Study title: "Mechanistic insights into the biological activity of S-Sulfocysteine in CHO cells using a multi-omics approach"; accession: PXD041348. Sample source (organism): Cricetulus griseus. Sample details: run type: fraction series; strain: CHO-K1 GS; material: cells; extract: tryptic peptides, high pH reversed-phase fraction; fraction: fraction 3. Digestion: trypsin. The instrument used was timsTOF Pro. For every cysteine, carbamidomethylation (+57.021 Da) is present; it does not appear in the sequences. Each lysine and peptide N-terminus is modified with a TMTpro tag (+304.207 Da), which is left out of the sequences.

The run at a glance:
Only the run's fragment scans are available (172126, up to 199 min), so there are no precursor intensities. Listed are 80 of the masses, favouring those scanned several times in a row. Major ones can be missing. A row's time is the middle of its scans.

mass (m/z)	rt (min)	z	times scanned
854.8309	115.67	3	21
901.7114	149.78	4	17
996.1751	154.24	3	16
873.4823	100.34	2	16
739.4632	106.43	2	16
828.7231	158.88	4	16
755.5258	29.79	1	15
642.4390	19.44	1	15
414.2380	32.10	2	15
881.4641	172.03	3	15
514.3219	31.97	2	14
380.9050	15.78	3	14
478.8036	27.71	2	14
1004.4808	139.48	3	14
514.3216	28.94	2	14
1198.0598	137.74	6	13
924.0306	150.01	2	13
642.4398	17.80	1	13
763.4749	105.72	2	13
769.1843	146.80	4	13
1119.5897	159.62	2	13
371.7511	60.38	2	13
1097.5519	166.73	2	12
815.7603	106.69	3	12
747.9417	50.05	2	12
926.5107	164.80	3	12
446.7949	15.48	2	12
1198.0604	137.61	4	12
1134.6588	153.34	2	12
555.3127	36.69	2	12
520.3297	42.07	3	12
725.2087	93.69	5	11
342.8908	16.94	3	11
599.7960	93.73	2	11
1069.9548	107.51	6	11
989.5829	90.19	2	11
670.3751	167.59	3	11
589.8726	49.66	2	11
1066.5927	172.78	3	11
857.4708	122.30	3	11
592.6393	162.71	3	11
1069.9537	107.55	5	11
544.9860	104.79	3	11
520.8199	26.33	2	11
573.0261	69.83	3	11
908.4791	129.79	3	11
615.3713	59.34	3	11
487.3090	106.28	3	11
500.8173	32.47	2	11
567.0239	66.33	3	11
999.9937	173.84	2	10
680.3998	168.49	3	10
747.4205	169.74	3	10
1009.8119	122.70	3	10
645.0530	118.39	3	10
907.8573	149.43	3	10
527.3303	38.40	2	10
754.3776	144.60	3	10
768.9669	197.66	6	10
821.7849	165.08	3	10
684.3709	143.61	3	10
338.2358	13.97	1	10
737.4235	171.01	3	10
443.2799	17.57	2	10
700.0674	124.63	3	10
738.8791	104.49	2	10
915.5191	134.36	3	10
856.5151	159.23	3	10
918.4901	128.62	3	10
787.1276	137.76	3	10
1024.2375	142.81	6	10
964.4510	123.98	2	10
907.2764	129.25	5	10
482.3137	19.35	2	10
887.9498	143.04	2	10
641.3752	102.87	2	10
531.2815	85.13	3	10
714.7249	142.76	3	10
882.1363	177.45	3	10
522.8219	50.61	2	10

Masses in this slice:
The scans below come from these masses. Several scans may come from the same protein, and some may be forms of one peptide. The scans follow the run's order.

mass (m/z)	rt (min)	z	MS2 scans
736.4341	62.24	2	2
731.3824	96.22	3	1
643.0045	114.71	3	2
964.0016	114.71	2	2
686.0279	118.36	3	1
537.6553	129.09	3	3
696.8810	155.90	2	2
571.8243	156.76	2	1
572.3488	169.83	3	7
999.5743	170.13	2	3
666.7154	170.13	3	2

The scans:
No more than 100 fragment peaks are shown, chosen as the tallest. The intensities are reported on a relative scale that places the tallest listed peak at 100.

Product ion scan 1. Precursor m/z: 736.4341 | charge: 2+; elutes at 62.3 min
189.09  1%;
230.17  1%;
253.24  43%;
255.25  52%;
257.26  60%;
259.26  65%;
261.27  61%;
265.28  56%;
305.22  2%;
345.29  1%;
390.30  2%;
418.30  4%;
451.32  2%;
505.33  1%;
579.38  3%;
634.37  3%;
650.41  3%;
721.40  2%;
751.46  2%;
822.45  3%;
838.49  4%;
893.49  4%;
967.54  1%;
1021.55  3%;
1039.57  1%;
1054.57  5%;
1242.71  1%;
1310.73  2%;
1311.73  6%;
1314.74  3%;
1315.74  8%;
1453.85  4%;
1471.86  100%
Fragment annotation: 451.32 -> y1; 579.38 -> y2; 650.41 -> y3; 751.46 -> y4; 838.49 -> y5; 967.54 -> y6; 1054.57 -> y7; 418.30 -> b1; 505.33 -> b2; 634.37 -> b3; 721.40 -> b4; 822.45 -> b5; 893.49 -> b6; 1021.55 -> b7; 390.30 -> a1; 1471.86 -> prec; 305.22 -> whole tag
Peptide: ISESTAQK - 90%

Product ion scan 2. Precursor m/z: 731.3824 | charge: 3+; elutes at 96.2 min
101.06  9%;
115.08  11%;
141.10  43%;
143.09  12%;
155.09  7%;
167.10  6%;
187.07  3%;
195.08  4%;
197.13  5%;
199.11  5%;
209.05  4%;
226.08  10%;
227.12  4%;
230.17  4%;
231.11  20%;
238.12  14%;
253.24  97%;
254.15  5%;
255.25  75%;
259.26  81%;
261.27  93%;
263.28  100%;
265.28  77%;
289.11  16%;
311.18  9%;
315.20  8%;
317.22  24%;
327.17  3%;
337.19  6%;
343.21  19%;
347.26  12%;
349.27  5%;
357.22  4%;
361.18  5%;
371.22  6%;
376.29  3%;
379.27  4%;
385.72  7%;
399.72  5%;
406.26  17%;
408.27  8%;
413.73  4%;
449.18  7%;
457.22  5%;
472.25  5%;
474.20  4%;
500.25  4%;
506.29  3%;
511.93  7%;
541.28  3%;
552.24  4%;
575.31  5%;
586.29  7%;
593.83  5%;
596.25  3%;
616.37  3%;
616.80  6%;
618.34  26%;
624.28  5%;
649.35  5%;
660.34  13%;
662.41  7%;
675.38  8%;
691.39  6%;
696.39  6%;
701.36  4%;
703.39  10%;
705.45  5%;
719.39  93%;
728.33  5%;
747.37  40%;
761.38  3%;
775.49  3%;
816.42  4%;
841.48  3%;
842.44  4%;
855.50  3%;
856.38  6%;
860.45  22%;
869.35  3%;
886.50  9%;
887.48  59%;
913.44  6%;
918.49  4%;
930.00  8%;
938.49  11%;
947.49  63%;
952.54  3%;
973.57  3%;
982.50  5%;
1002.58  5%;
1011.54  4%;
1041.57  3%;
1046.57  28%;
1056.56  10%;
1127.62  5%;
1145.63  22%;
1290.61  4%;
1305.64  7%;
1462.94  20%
Fragment annotation: 660.34 -> y6; 747.37 -> y7; 860.45 -> y8; 947.49 -> y9; 1046.57 -> y10; 1145.63 -> y11; 1305.64 -> y12; 406.26 -> b1; 618.34 -> b3; 719.39 -> b4; 887.48 -> b6; 343.21 -> y3-H2O; 472.25 -> y4-NH3; 586.29 -> y5-NH3; 842.44 -> y8-H2O; 1127.62 -> y11-H2O; 701.36 -> b4-H2O; 691.39 -> a4
Peptide: TPDTPACVVSLSGNQSVR - 99%

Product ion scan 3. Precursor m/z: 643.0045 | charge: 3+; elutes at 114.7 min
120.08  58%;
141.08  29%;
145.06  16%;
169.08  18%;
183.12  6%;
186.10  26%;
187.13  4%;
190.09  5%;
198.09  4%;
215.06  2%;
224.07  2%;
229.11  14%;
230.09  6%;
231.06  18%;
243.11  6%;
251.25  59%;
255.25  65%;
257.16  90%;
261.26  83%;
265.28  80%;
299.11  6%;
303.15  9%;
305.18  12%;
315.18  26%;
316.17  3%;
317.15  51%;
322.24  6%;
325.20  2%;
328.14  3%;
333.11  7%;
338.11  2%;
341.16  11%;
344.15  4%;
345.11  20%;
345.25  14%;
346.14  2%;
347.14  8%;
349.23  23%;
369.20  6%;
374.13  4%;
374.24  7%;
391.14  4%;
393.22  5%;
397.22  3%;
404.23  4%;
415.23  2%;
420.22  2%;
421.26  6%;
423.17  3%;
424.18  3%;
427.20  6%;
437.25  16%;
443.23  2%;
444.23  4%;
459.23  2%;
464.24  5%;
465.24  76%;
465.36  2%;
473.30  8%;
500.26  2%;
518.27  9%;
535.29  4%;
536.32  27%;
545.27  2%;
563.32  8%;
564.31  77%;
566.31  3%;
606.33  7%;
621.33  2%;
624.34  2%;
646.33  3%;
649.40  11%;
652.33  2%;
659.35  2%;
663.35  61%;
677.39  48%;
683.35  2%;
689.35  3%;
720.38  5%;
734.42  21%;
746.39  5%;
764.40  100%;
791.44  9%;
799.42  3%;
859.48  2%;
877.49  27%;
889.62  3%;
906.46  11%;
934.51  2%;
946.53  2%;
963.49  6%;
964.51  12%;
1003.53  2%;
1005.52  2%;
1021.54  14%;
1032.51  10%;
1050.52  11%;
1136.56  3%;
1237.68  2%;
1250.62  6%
Fragment annotation: 421.26 -> y3; 535.29 -> y4; 606.33 -> y5; 663.35 -> y6; 764.40 -> y7; 877.49 -> y8; 1021.54 -> y10; 1136.56 -> y11; 1250.62 -> y13; 465.24 -> b1; 564.31 -> b2; 677.39 -> b3; 734.42 -> b4; 791.44 -> b5; 906.46 -> b6; 963.49 -> b7; 1050.52 -> b8; 404.23 -> y3-NH3; 518.27 -> y4-NH3; 646.33 -> y6-NH3; 746.39 -> y7-H2O; 859.48 -> y8-H2O; 1003.53 -> y10-H2O; 1032.51 -> b8-H2O; 437.25 -> a1; 536.32 -> a2; 649.40 -> a3; 145.06 -> internal GS; 243.11 -> internal GAN; 344.15 -> internal TGAN; 120.08 -> Imm-F
Peptide: CVIGGDGSLTGANVFR - 99%

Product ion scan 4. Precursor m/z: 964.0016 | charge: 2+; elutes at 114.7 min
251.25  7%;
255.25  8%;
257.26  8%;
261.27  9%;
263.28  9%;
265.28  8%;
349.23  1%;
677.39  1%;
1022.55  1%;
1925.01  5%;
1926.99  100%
Fragment annotation: 677.39 -> b3; 1926.99 -> prec
Peptide: CVIGGDGSLTGANVFR - 60%

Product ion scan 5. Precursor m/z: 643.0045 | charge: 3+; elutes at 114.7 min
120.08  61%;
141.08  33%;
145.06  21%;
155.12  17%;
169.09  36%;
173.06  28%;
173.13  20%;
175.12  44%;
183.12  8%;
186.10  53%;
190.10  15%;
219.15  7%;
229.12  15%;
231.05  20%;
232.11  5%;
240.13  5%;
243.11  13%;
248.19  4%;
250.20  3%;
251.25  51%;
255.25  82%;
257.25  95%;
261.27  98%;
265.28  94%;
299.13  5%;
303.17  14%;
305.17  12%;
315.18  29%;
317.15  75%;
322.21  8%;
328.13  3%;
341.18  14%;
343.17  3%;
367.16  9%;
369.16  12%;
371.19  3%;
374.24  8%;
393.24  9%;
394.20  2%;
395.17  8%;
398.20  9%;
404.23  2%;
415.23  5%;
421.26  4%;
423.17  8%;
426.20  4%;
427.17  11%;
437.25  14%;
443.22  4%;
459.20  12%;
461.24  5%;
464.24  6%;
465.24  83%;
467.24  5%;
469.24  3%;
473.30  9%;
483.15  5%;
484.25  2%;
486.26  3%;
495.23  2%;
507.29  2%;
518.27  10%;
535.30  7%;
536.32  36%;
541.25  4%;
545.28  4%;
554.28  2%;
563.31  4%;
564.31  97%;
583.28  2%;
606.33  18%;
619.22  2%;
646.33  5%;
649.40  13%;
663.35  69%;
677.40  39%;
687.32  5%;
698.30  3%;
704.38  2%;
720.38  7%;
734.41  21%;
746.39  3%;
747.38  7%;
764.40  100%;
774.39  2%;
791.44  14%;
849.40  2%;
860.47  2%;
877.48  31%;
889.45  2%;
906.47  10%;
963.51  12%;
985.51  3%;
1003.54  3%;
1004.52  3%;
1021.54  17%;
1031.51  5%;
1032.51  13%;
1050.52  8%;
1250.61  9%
Same precursor as scan 3 and at about the same time. Recurring here: scan 3's y3, y4, y5, y6, y7, y8, y10 and y13.
Fragment annotation: 175.12 -> y1; 421.26 -> y3; 535.30 -> y4; 606.33 -> y5; 663.35 -> y6; 764.40 -> y7; 877.48 -> y8; 1021.54 -> y10; 1250.61 -> y13; 465.24 -> b1; 564.31 -> b2; 677.40 -> b3; 734.41 -> b4; 791.44 -> b5; 906.47 -> b6; 1050.52 -> b8; 404.23 -> y3-NH3; 518.27 -> y4-NH3; 646.33 -> y6-NH3; 746.39 -> y7-H2O; 747.38 -> y7-NH3; 860.47 -> y8-NH3; 1003.54 -> y10-H2O; 1004.52 -> y10-NH3; 1032.51 -> b8-H2O; 437.25 -> a1; 536.32 -> a2; 649.40 -> a3; 145.06 -> internal GS; 173.06 -> internal GD; 243.11 -> internal GAN; 120.08 -> Imm-F
Peptide: CVIGGDGSLTGANVFR - 99%

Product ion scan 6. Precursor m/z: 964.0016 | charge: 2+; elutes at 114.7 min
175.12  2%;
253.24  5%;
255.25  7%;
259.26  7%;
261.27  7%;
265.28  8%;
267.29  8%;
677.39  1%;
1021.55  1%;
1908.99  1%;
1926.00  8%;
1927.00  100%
Same neutral mass as scan 5, in a different charge state and at about the same time. The peaks in common include that scan's b3, y1 and y10.
Fragment annotation: 175.12 -> y1; 1021.55 -> y10; 677.39 -> b3; 1927.00 -> prec
Peptide: CVIGGDGSLTGANVFR - 60%

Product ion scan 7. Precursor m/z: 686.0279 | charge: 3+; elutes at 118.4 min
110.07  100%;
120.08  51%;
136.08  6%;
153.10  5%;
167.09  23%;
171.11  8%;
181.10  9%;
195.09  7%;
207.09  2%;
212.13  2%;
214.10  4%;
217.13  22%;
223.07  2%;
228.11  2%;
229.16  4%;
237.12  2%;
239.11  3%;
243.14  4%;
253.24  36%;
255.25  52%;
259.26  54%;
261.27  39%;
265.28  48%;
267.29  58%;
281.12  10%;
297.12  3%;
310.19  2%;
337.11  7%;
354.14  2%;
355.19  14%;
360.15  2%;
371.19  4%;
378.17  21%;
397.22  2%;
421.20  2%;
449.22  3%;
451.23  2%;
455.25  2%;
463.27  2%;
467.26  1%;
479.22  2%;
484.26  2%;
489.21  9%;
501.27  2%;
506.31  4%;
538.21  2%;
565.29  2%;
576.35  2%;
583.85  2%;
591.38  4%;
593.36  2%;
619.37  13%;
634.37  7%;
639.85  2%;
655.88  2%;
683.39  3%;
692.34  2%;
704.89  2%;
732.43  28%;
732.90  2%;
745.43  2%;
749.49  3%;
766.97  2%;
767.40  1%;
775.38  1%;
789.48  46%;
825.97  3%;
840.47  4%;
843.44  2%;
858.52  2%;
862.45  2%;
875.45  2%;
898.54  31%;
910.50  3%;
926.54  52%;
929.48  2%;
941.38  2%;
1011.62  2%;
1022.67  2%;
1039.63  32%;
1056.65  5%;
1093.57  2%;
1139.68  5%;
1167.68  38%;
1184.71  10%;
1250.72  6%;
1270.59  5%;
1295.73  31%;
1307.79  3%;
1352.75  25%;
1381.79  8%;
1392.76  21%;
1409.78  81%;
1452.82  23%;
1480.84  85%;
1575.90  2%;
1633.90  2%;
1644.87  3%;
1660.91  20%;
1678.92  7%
Fragment annotation: 281.12 -> y2; 378.17 -> y3; 479.22 -> y4; 619.37 -> b3; 789.48 -> b5; 926.54 -> b6; 1039.63 -> b7; 1167.68 -> b8; 1295.73 -> b9; 1352.75 -> b10; 1409.78 -> b11; 1480.84 -> b12; 1678.92 -> b14; 360.15 -> y3-H2O; 639.85 -> b9-NH3^2+; 1392.76 -> b11-NH3; 1660.91 -> b14-H2O; 591.38 -> a3; 898.54 -> a6; 1011.62 -> a7; 1139.68 -> a8; 1381.79 -> a11; 1452.82 -> a12; 171.11 -> internal LG; 110.07 -> Imm-H; 120.08 -> Imm-F
Peptide: TNVLGHLQQGGAPTPFD - 99%

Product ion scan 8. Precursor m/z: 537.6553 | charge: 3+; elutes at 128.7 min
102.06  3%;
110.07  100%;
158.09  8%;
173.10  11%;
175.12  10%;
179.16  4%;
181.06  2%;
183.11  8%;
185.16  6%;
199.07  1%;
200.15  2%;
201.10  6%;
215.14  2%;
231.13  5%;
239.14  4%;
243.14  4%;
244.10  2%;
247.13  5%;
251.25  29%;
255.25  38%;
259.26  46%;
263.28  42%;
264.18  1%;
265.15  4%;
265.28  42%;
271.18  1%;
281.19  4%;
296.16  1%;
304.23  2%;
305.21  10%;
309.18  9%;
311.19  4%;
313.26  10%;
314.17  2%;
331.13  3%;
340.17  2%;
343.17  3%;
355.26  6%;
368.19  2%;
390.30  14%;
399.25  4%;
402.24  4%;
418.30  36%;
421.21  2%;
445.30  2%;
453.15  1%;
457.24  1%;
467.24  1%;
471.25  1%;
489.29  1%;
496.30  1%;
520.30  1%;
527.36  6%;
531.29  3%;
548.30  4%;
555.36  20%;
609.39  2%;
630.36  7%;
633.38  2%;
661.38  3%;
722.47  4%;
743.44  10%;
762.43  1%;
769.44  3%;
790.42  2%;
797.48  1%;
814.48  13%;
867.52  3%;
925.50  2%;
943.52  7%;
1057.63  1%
Fragment annotation: 175.12 -> y1; 402.24 -> y3; 531.29 -> y4; 630.36 -> y5; 743.44 -> y6; 814.48 -> y7; 943.52 -> y8; 418.30 -> b1; 555.36 -> b2; 797.48 -> b4; 399.25 -> b4^2+; 158.09 -> y1-NH3; 271.18 -> y2-NH3; 925.50 -> y8-H2O; 520.30 -> y9-NH3^2+; 390.30 -> a1; 527.36 -> a2; 314.17 -> internal LEA; 102.06 -> Imm-E; 110.07 -> Imm-H; 305.21 -> whole tag
Peptide: LHLEAIVENLR - 99%

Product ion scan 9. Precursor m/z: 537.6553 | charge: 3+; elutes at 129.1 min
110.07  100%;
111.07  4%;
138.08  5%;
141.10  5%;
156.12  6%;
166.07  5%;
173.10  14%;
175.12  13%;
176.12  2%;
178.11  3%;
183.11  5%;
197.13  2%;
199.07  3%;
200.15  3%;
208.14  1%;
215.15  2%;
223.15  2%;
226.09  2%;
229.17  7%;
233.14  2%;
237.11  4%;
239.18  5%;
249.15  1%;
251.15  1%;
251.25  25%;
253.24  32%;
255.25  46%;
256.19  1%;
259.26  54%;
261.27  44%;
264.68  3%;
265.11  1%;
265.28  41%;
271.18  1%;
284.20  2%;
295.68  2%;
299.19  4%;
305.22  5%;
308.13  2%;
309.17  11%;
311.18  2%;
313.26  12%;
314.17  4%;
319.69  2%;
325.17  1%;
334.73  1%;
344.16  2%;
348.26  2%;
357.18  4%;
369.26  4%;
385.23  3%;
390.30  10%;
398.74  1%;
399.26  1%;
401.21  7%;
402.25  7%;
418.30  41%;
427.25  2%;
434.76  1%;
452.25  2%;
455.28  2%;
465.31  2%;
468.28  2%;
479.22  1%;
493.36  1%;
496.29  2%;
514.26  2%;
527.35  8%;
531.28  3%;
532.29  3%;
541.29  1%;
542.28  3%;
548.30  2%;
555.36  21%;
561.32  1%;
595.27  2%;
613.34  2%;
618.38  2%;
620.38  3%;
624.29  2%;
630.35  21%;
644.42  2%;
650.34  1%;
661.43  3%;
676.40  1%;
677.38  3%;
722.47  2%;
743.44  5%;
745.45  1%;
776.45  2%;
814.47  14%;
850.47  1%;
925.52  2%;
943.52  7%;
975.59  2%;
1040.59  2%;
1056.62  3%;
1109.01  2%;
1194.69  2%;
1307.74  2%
The same precursor as scan 8 and at about the same time. The peaks in common include scan 8's b2, y1, y3, y4, y5, y6, y7 and y8.
Fragment annotation: 175.12 -> y1; 402.25 -> y3; 531.28 -> y4; 630.35 -> y5; 743.44 -> y6; 814.47 -> y7; 943.52 -> y8; 1056.62 -> y9; 418.30 -> b1; 555.36 -> b2; 434.76 -> b5^2+; 271.18 -> y2-NH3; 514.26 -> y4-NH3; 613.34 -> y5-NH3; 398.74 -> y7-H2O^2+; 925.52 -> y8-H2O; 390.30 -> a1; 527.35 -> a2; 314.17 -> internal LEA; 357.18 -> internal ENL; 110.07 -> Imm-H; 305.22 -> whole tag; 111.07 -> Imm-H 13C
Peptide: LHLEAIVENLR - 99%

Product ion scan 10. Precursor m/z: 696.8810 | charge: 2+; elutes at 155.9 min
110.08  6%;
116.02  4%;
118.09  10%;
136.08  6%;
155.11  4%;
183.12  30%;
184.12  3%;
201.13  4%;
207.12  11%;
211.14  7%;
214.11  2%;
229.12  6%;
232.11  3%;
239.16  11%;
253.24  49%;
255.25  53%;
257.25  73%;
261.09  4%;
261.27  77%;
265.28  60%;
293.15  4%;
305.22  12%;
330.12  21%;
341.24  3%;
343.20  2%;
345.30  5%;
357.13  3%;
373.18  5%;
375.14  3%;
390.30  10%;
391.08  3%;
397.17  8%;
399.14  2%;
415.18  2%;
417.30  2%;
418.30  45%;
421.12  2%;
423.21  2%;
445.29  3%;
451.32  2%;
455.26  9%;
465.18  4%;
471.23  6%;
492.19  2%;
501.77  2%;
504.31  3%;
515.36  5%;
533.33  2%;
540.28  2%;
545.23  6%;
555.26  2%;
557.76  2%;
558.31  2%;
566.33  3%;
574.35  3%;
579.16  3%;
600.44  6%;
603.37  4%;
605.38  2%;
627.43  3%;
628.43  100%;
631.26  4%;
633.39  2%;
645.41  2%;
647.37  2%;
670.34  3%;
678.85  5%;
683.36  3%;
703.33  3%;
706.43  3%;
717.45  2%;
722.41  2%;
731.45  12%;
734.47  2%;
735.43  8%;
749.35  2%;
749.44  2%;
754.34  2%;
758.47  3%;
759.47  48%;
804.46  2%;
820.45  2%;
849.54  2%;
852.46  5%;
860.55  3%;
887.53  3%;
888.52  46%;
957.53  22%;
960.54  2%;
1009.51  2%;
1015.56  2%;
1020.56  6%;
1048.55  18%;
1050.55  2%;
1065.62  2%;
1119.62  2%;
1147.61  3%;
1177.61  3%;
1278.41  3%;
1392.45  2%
Fragment annotation: 118.09 -> y1; 418.30 -> b1; 628.43 -> b3; 759.47 -> b4; 888.52 -> b5; 1048.55 -> b6; 1147.61 -> b7; 229.12 -> y2-NH3; 390.30 -> a1; 600.44 -> a3; 1119.62 -> a7; 421.12 -> internal MEC; 471.23 -> internal PLME; 631.26 -> internal PLMEC; 305.22 -> whole tag
Peptide: LPLMECVQV - 99%

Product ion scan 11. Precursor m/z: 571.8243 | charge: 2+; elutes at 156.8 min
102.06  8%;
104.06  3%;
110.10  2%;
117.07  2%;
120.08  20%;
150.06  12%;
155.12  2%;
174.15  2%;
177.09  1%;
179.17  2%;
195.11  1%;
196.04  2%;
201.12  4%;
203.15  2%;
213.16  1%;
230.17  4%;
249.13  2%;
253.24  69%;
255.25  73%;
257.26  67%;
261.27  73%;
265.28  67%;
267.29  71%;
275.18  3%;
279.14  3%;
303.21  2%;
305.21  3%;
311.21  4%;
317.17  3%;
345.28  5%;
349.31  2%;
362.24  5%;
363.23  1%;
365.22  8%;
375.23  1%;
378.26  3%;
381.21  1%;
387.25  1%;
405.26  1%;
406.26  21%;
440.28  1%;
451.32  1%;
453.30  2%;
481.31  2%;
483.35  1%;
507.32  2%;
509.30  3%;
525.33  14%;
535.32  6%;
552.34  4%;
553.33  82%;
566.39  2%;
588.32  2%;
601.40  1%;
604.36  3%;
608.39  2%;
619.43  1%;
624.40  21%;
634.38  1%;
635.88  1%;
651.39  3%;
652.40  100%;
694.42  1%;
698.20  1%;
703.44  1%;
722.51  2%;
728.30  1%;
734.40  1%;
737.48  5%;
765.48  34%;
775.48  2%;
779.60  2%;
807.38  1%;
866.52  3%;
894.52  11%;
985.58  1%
Fragment annotation: 150.06 -> y1; 249.13 -> y2; 406.26 -> b1; 553.33 -> b2; 652.40 -> b3; 765.48 -> b4; 894.52 -> b5; 535.32 -> b2-H2O; 634.38 -> b3-H2O; 378.26 -> a1; 525.33 -> a2; 624.40 -> a3; 737.48 -> a4; 104.06 -> Imm-M; 120.08 -> Imm-F; 305.21 -> whole tag
Peptide: TFVLEVM - 95%

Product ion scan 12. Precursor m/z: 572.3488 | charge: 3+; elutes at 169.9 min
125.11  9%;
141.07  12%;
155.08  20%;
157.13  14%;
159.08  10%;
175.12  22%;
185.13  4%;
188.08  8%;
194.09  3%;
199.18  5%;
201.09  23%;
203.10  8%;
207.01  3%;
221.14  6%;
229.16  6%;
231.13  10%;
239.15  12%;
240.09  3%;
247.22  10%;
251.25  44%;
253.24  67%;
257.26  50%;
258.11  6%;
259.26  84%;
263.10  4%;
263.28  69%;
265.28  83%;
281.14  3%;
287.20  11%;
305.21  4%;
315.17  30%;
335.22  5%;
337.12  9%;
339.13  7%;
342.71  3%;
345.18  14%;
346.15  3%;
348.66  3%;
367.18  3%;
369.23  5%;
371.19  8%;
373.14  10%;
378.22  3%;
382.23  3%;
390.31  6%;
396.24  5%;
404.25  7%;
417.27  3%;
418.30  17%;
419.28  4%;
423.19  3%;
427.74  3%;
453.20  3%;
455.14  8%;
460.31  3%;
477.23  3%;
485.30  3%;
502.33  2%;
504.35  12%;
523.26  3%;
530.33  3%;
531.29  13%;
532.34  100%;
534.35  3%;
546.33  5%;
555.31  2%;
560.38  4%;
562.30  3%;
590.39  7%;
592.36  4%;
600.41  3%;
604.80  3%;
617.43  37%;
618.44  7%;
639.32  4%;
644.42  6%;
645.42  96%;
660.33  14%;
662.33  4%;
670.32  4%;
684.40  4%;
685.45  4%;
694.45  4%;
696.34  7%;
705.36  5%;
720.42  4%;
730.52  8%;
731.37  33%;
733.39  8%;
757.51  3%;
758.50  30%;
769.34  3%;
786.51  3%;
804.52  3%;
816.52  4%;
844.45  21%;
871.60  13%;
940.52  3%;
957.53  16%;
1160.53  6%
Fragment annotation: 175.12 -> y1; 531.29 -> y5; 660.33 -> y6; 731.37 -> y7; 844.45 -> y8; 957.53 -> y9; 592.36 -> y11^2+; 418.30 -> b1; 532.34 -> b2; 645.42 -> b3; 758.50 -> b4; 871.60 -> b5; 390.31 -> a1; 504.35 -> a2; 617.43 -> a3; 730.52 -> a4; 258.11 -> internal AEG
Peptide: LNIIIIAEGAIDR - 99%

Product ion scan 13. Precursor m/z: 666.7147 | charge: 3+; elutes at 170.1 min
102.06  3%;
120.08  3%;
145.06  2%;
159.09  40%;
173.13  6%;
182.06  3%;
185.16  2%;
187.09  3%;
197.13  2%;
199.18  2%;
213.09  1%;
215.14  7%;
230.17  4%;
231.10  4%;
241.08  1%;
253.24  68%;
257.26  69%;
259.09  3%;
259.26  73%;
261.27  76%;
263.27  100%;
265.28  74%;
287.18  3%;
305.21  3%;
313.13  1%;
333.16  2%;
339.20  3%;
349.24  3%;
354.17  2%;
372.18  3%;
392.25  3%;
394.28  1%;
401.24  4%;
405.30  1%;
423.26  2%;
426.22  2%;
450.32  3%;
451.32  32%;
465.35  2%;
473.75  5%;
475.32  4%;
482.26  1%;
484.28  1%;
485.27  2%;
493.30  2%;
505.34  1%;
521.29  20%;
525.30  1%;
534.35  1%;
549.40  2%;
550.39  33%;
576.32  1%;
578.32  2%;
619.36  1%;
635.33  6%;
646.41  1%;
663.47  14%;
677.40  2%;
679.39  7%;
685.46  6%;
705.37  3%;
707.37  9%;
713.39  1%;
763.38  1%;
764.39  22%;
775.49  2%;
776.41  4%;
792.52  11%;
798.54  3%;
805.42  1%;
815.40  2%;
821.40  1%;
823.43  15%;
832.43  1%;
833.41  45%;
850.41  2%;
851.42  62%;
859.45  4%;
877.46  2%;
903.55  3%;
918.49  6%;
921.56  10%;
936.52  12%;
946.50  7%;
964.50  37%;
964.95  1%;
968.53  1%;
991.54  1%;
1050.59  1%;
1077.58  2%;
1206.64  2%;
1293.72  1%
Fragment annotation: 451.32 -> y1; 550.39 -> y2; 663.47 -> y3; 792.52 -> y4; 921.56 -> y5; 392.25 -> b1; 521.29 -> b2; 707.37 -> b3; 764.39 -> b4; 851.42 -> b5; 964.50 -> b6; 1077.58 -> b7; 1206.64 -> b8; 775.49 -> y4-NH3; 903.55 -> y5-H2O; 833.41 -> b5-H2O; 946.50 -> b6-H2O; 493.30 -> a2; 823.43 -> a5; 936.52 -> a6; 372.18 -> internal LEE; 159.09 -> Imm-W; 305.21 -> whole tag
Peptide: SEWGSLLEELVK - 99%

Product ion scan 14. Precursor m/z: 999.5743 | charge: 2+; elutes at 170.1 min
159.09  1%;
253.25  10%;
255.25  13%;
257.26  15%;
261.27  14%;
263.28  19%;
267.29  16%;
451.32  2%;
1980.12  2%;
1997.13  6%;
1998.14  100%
Fragment annotation: 451.32 -> y1; 1998.14 -> prec; 159.09 -> Imm-W
Peptide: SEWGSLLEELVK - 60%

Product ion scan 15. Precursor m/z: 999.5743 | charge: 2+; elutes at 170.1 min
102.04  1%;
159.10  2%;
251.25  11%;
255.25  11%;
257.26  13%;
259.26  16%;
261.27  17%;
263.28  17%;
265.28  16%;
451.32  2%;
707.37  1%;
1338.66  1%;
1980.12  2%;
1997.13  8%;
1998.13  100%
Fragment annotation: 451.32 -> y1; 707.37 -> b3; 1998.13 -> prec
Peptide: SEWGSLLEELVK - 60%

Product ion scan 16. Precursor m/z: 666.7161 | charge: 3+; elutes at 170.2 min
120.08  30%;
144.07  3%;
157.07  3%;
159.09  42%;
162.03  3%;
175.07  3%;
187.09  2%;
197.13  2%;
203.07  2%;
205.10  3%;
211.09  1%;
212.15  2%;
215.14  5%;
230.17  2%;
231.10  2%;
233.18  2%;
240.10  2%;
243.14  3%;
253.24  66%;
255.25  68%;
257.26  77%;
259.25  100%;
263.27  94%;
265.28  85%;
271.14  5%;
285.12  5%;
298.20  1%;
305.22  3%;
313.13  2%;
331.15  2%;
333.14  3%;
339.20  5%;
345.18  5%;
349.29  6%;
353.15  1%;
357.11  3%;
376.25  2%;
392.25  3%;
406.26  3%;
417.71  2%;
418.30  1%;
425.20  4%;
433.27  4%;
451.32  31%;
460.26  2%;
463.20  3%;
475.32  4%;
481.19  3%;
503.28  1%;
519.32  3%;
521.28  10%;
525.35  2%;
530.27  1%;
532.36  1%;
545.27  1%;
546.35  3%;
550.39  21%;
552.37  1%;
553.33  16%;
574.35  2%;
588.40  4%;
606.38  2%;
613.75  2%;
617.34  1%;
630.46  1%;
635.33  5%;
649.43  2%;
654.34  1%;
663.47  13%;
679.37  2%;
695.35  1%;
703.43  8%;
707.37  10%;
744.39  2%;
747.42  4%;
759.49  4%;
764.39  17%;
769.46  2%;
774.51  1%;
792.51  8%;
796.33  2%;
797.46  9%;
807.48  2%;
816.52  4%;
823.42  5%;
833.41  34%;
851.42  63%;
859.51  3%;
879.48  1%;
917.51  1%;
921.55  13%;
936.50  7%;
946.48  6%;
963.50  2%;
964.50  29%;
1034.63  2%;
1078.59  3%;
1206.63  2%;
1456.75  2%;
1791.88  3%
The same precursor as scan 13 and at about the same time. The peaks in common include scan 13's b5, b6, b8, y1, y2, y3, y4 and y5.
Fragment annotation: 451.32 -> y1; 550.39 -> y2; 663.47 -> y3; 792.51 -> y4; 921.55 -> y5; 1034.63 -> y6; 392.25 -> b1; 521.28 -> b2; 707.37 -> b3; 764.39 -> b4; 851.42 -> b5; 964.50 -> b6; 1206.63 -> b8; 774.51 -> y4-H2O; 503.28 -> b2-H2O; 833.41 -> b5-H2O; 946.48 -> b6-H2O; 679.37 -> a3; 823.42 -> a5; 936.50 -> a6; 159.09 -> Imm-W; 305.22 -> whole tag
Peptide: SEWGSLLEELVK - 99%

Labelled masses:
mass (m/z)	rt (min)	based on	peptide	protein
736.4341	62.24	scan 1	ISESTAQK	Pfkl
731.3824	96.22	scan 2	TPDTPACVVSLSGNQSVR	Pfkl
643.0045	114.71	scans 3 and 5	CVIGGDGSLTGANVFR	Pfkl
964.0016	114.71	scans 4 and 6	CVIGGDGSLTGANVFR (uncertain)	Pfkl, if the peptide is right
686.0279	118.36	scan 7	TNVLGHLQQGGAPTPFD	Pfkl
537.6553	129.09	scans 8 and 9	LHLEAIVENLR	Pfkl
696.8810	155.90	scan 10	LPLMECVQV	Pfkl
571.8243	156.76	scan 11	TFVLEVM	Pfkl
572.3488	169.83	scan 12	LNIIIIAEGAIDR	Pfkl
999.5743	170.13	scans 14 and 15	SEWGSLLEELVK (uncertain)	Pfkl, if the peptide is right
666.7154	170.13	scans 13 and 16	SEWGSLLEELVK	Pfkl

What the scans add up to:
- Scans 1, 2, 3, 5, 7, 8, 9, 10, 11, 12, 13 and 16: 9 peptides of ATP-dependent 6-phosphofructokinase (Pfkl, A0A8C2M7T8). These scans cover residues 114-141, 145-152, 202-208, 257-269, 328-354, 475-485 and 655-671 of its 780 residues. Scans 4, 6, 14 and 15 may belong here too.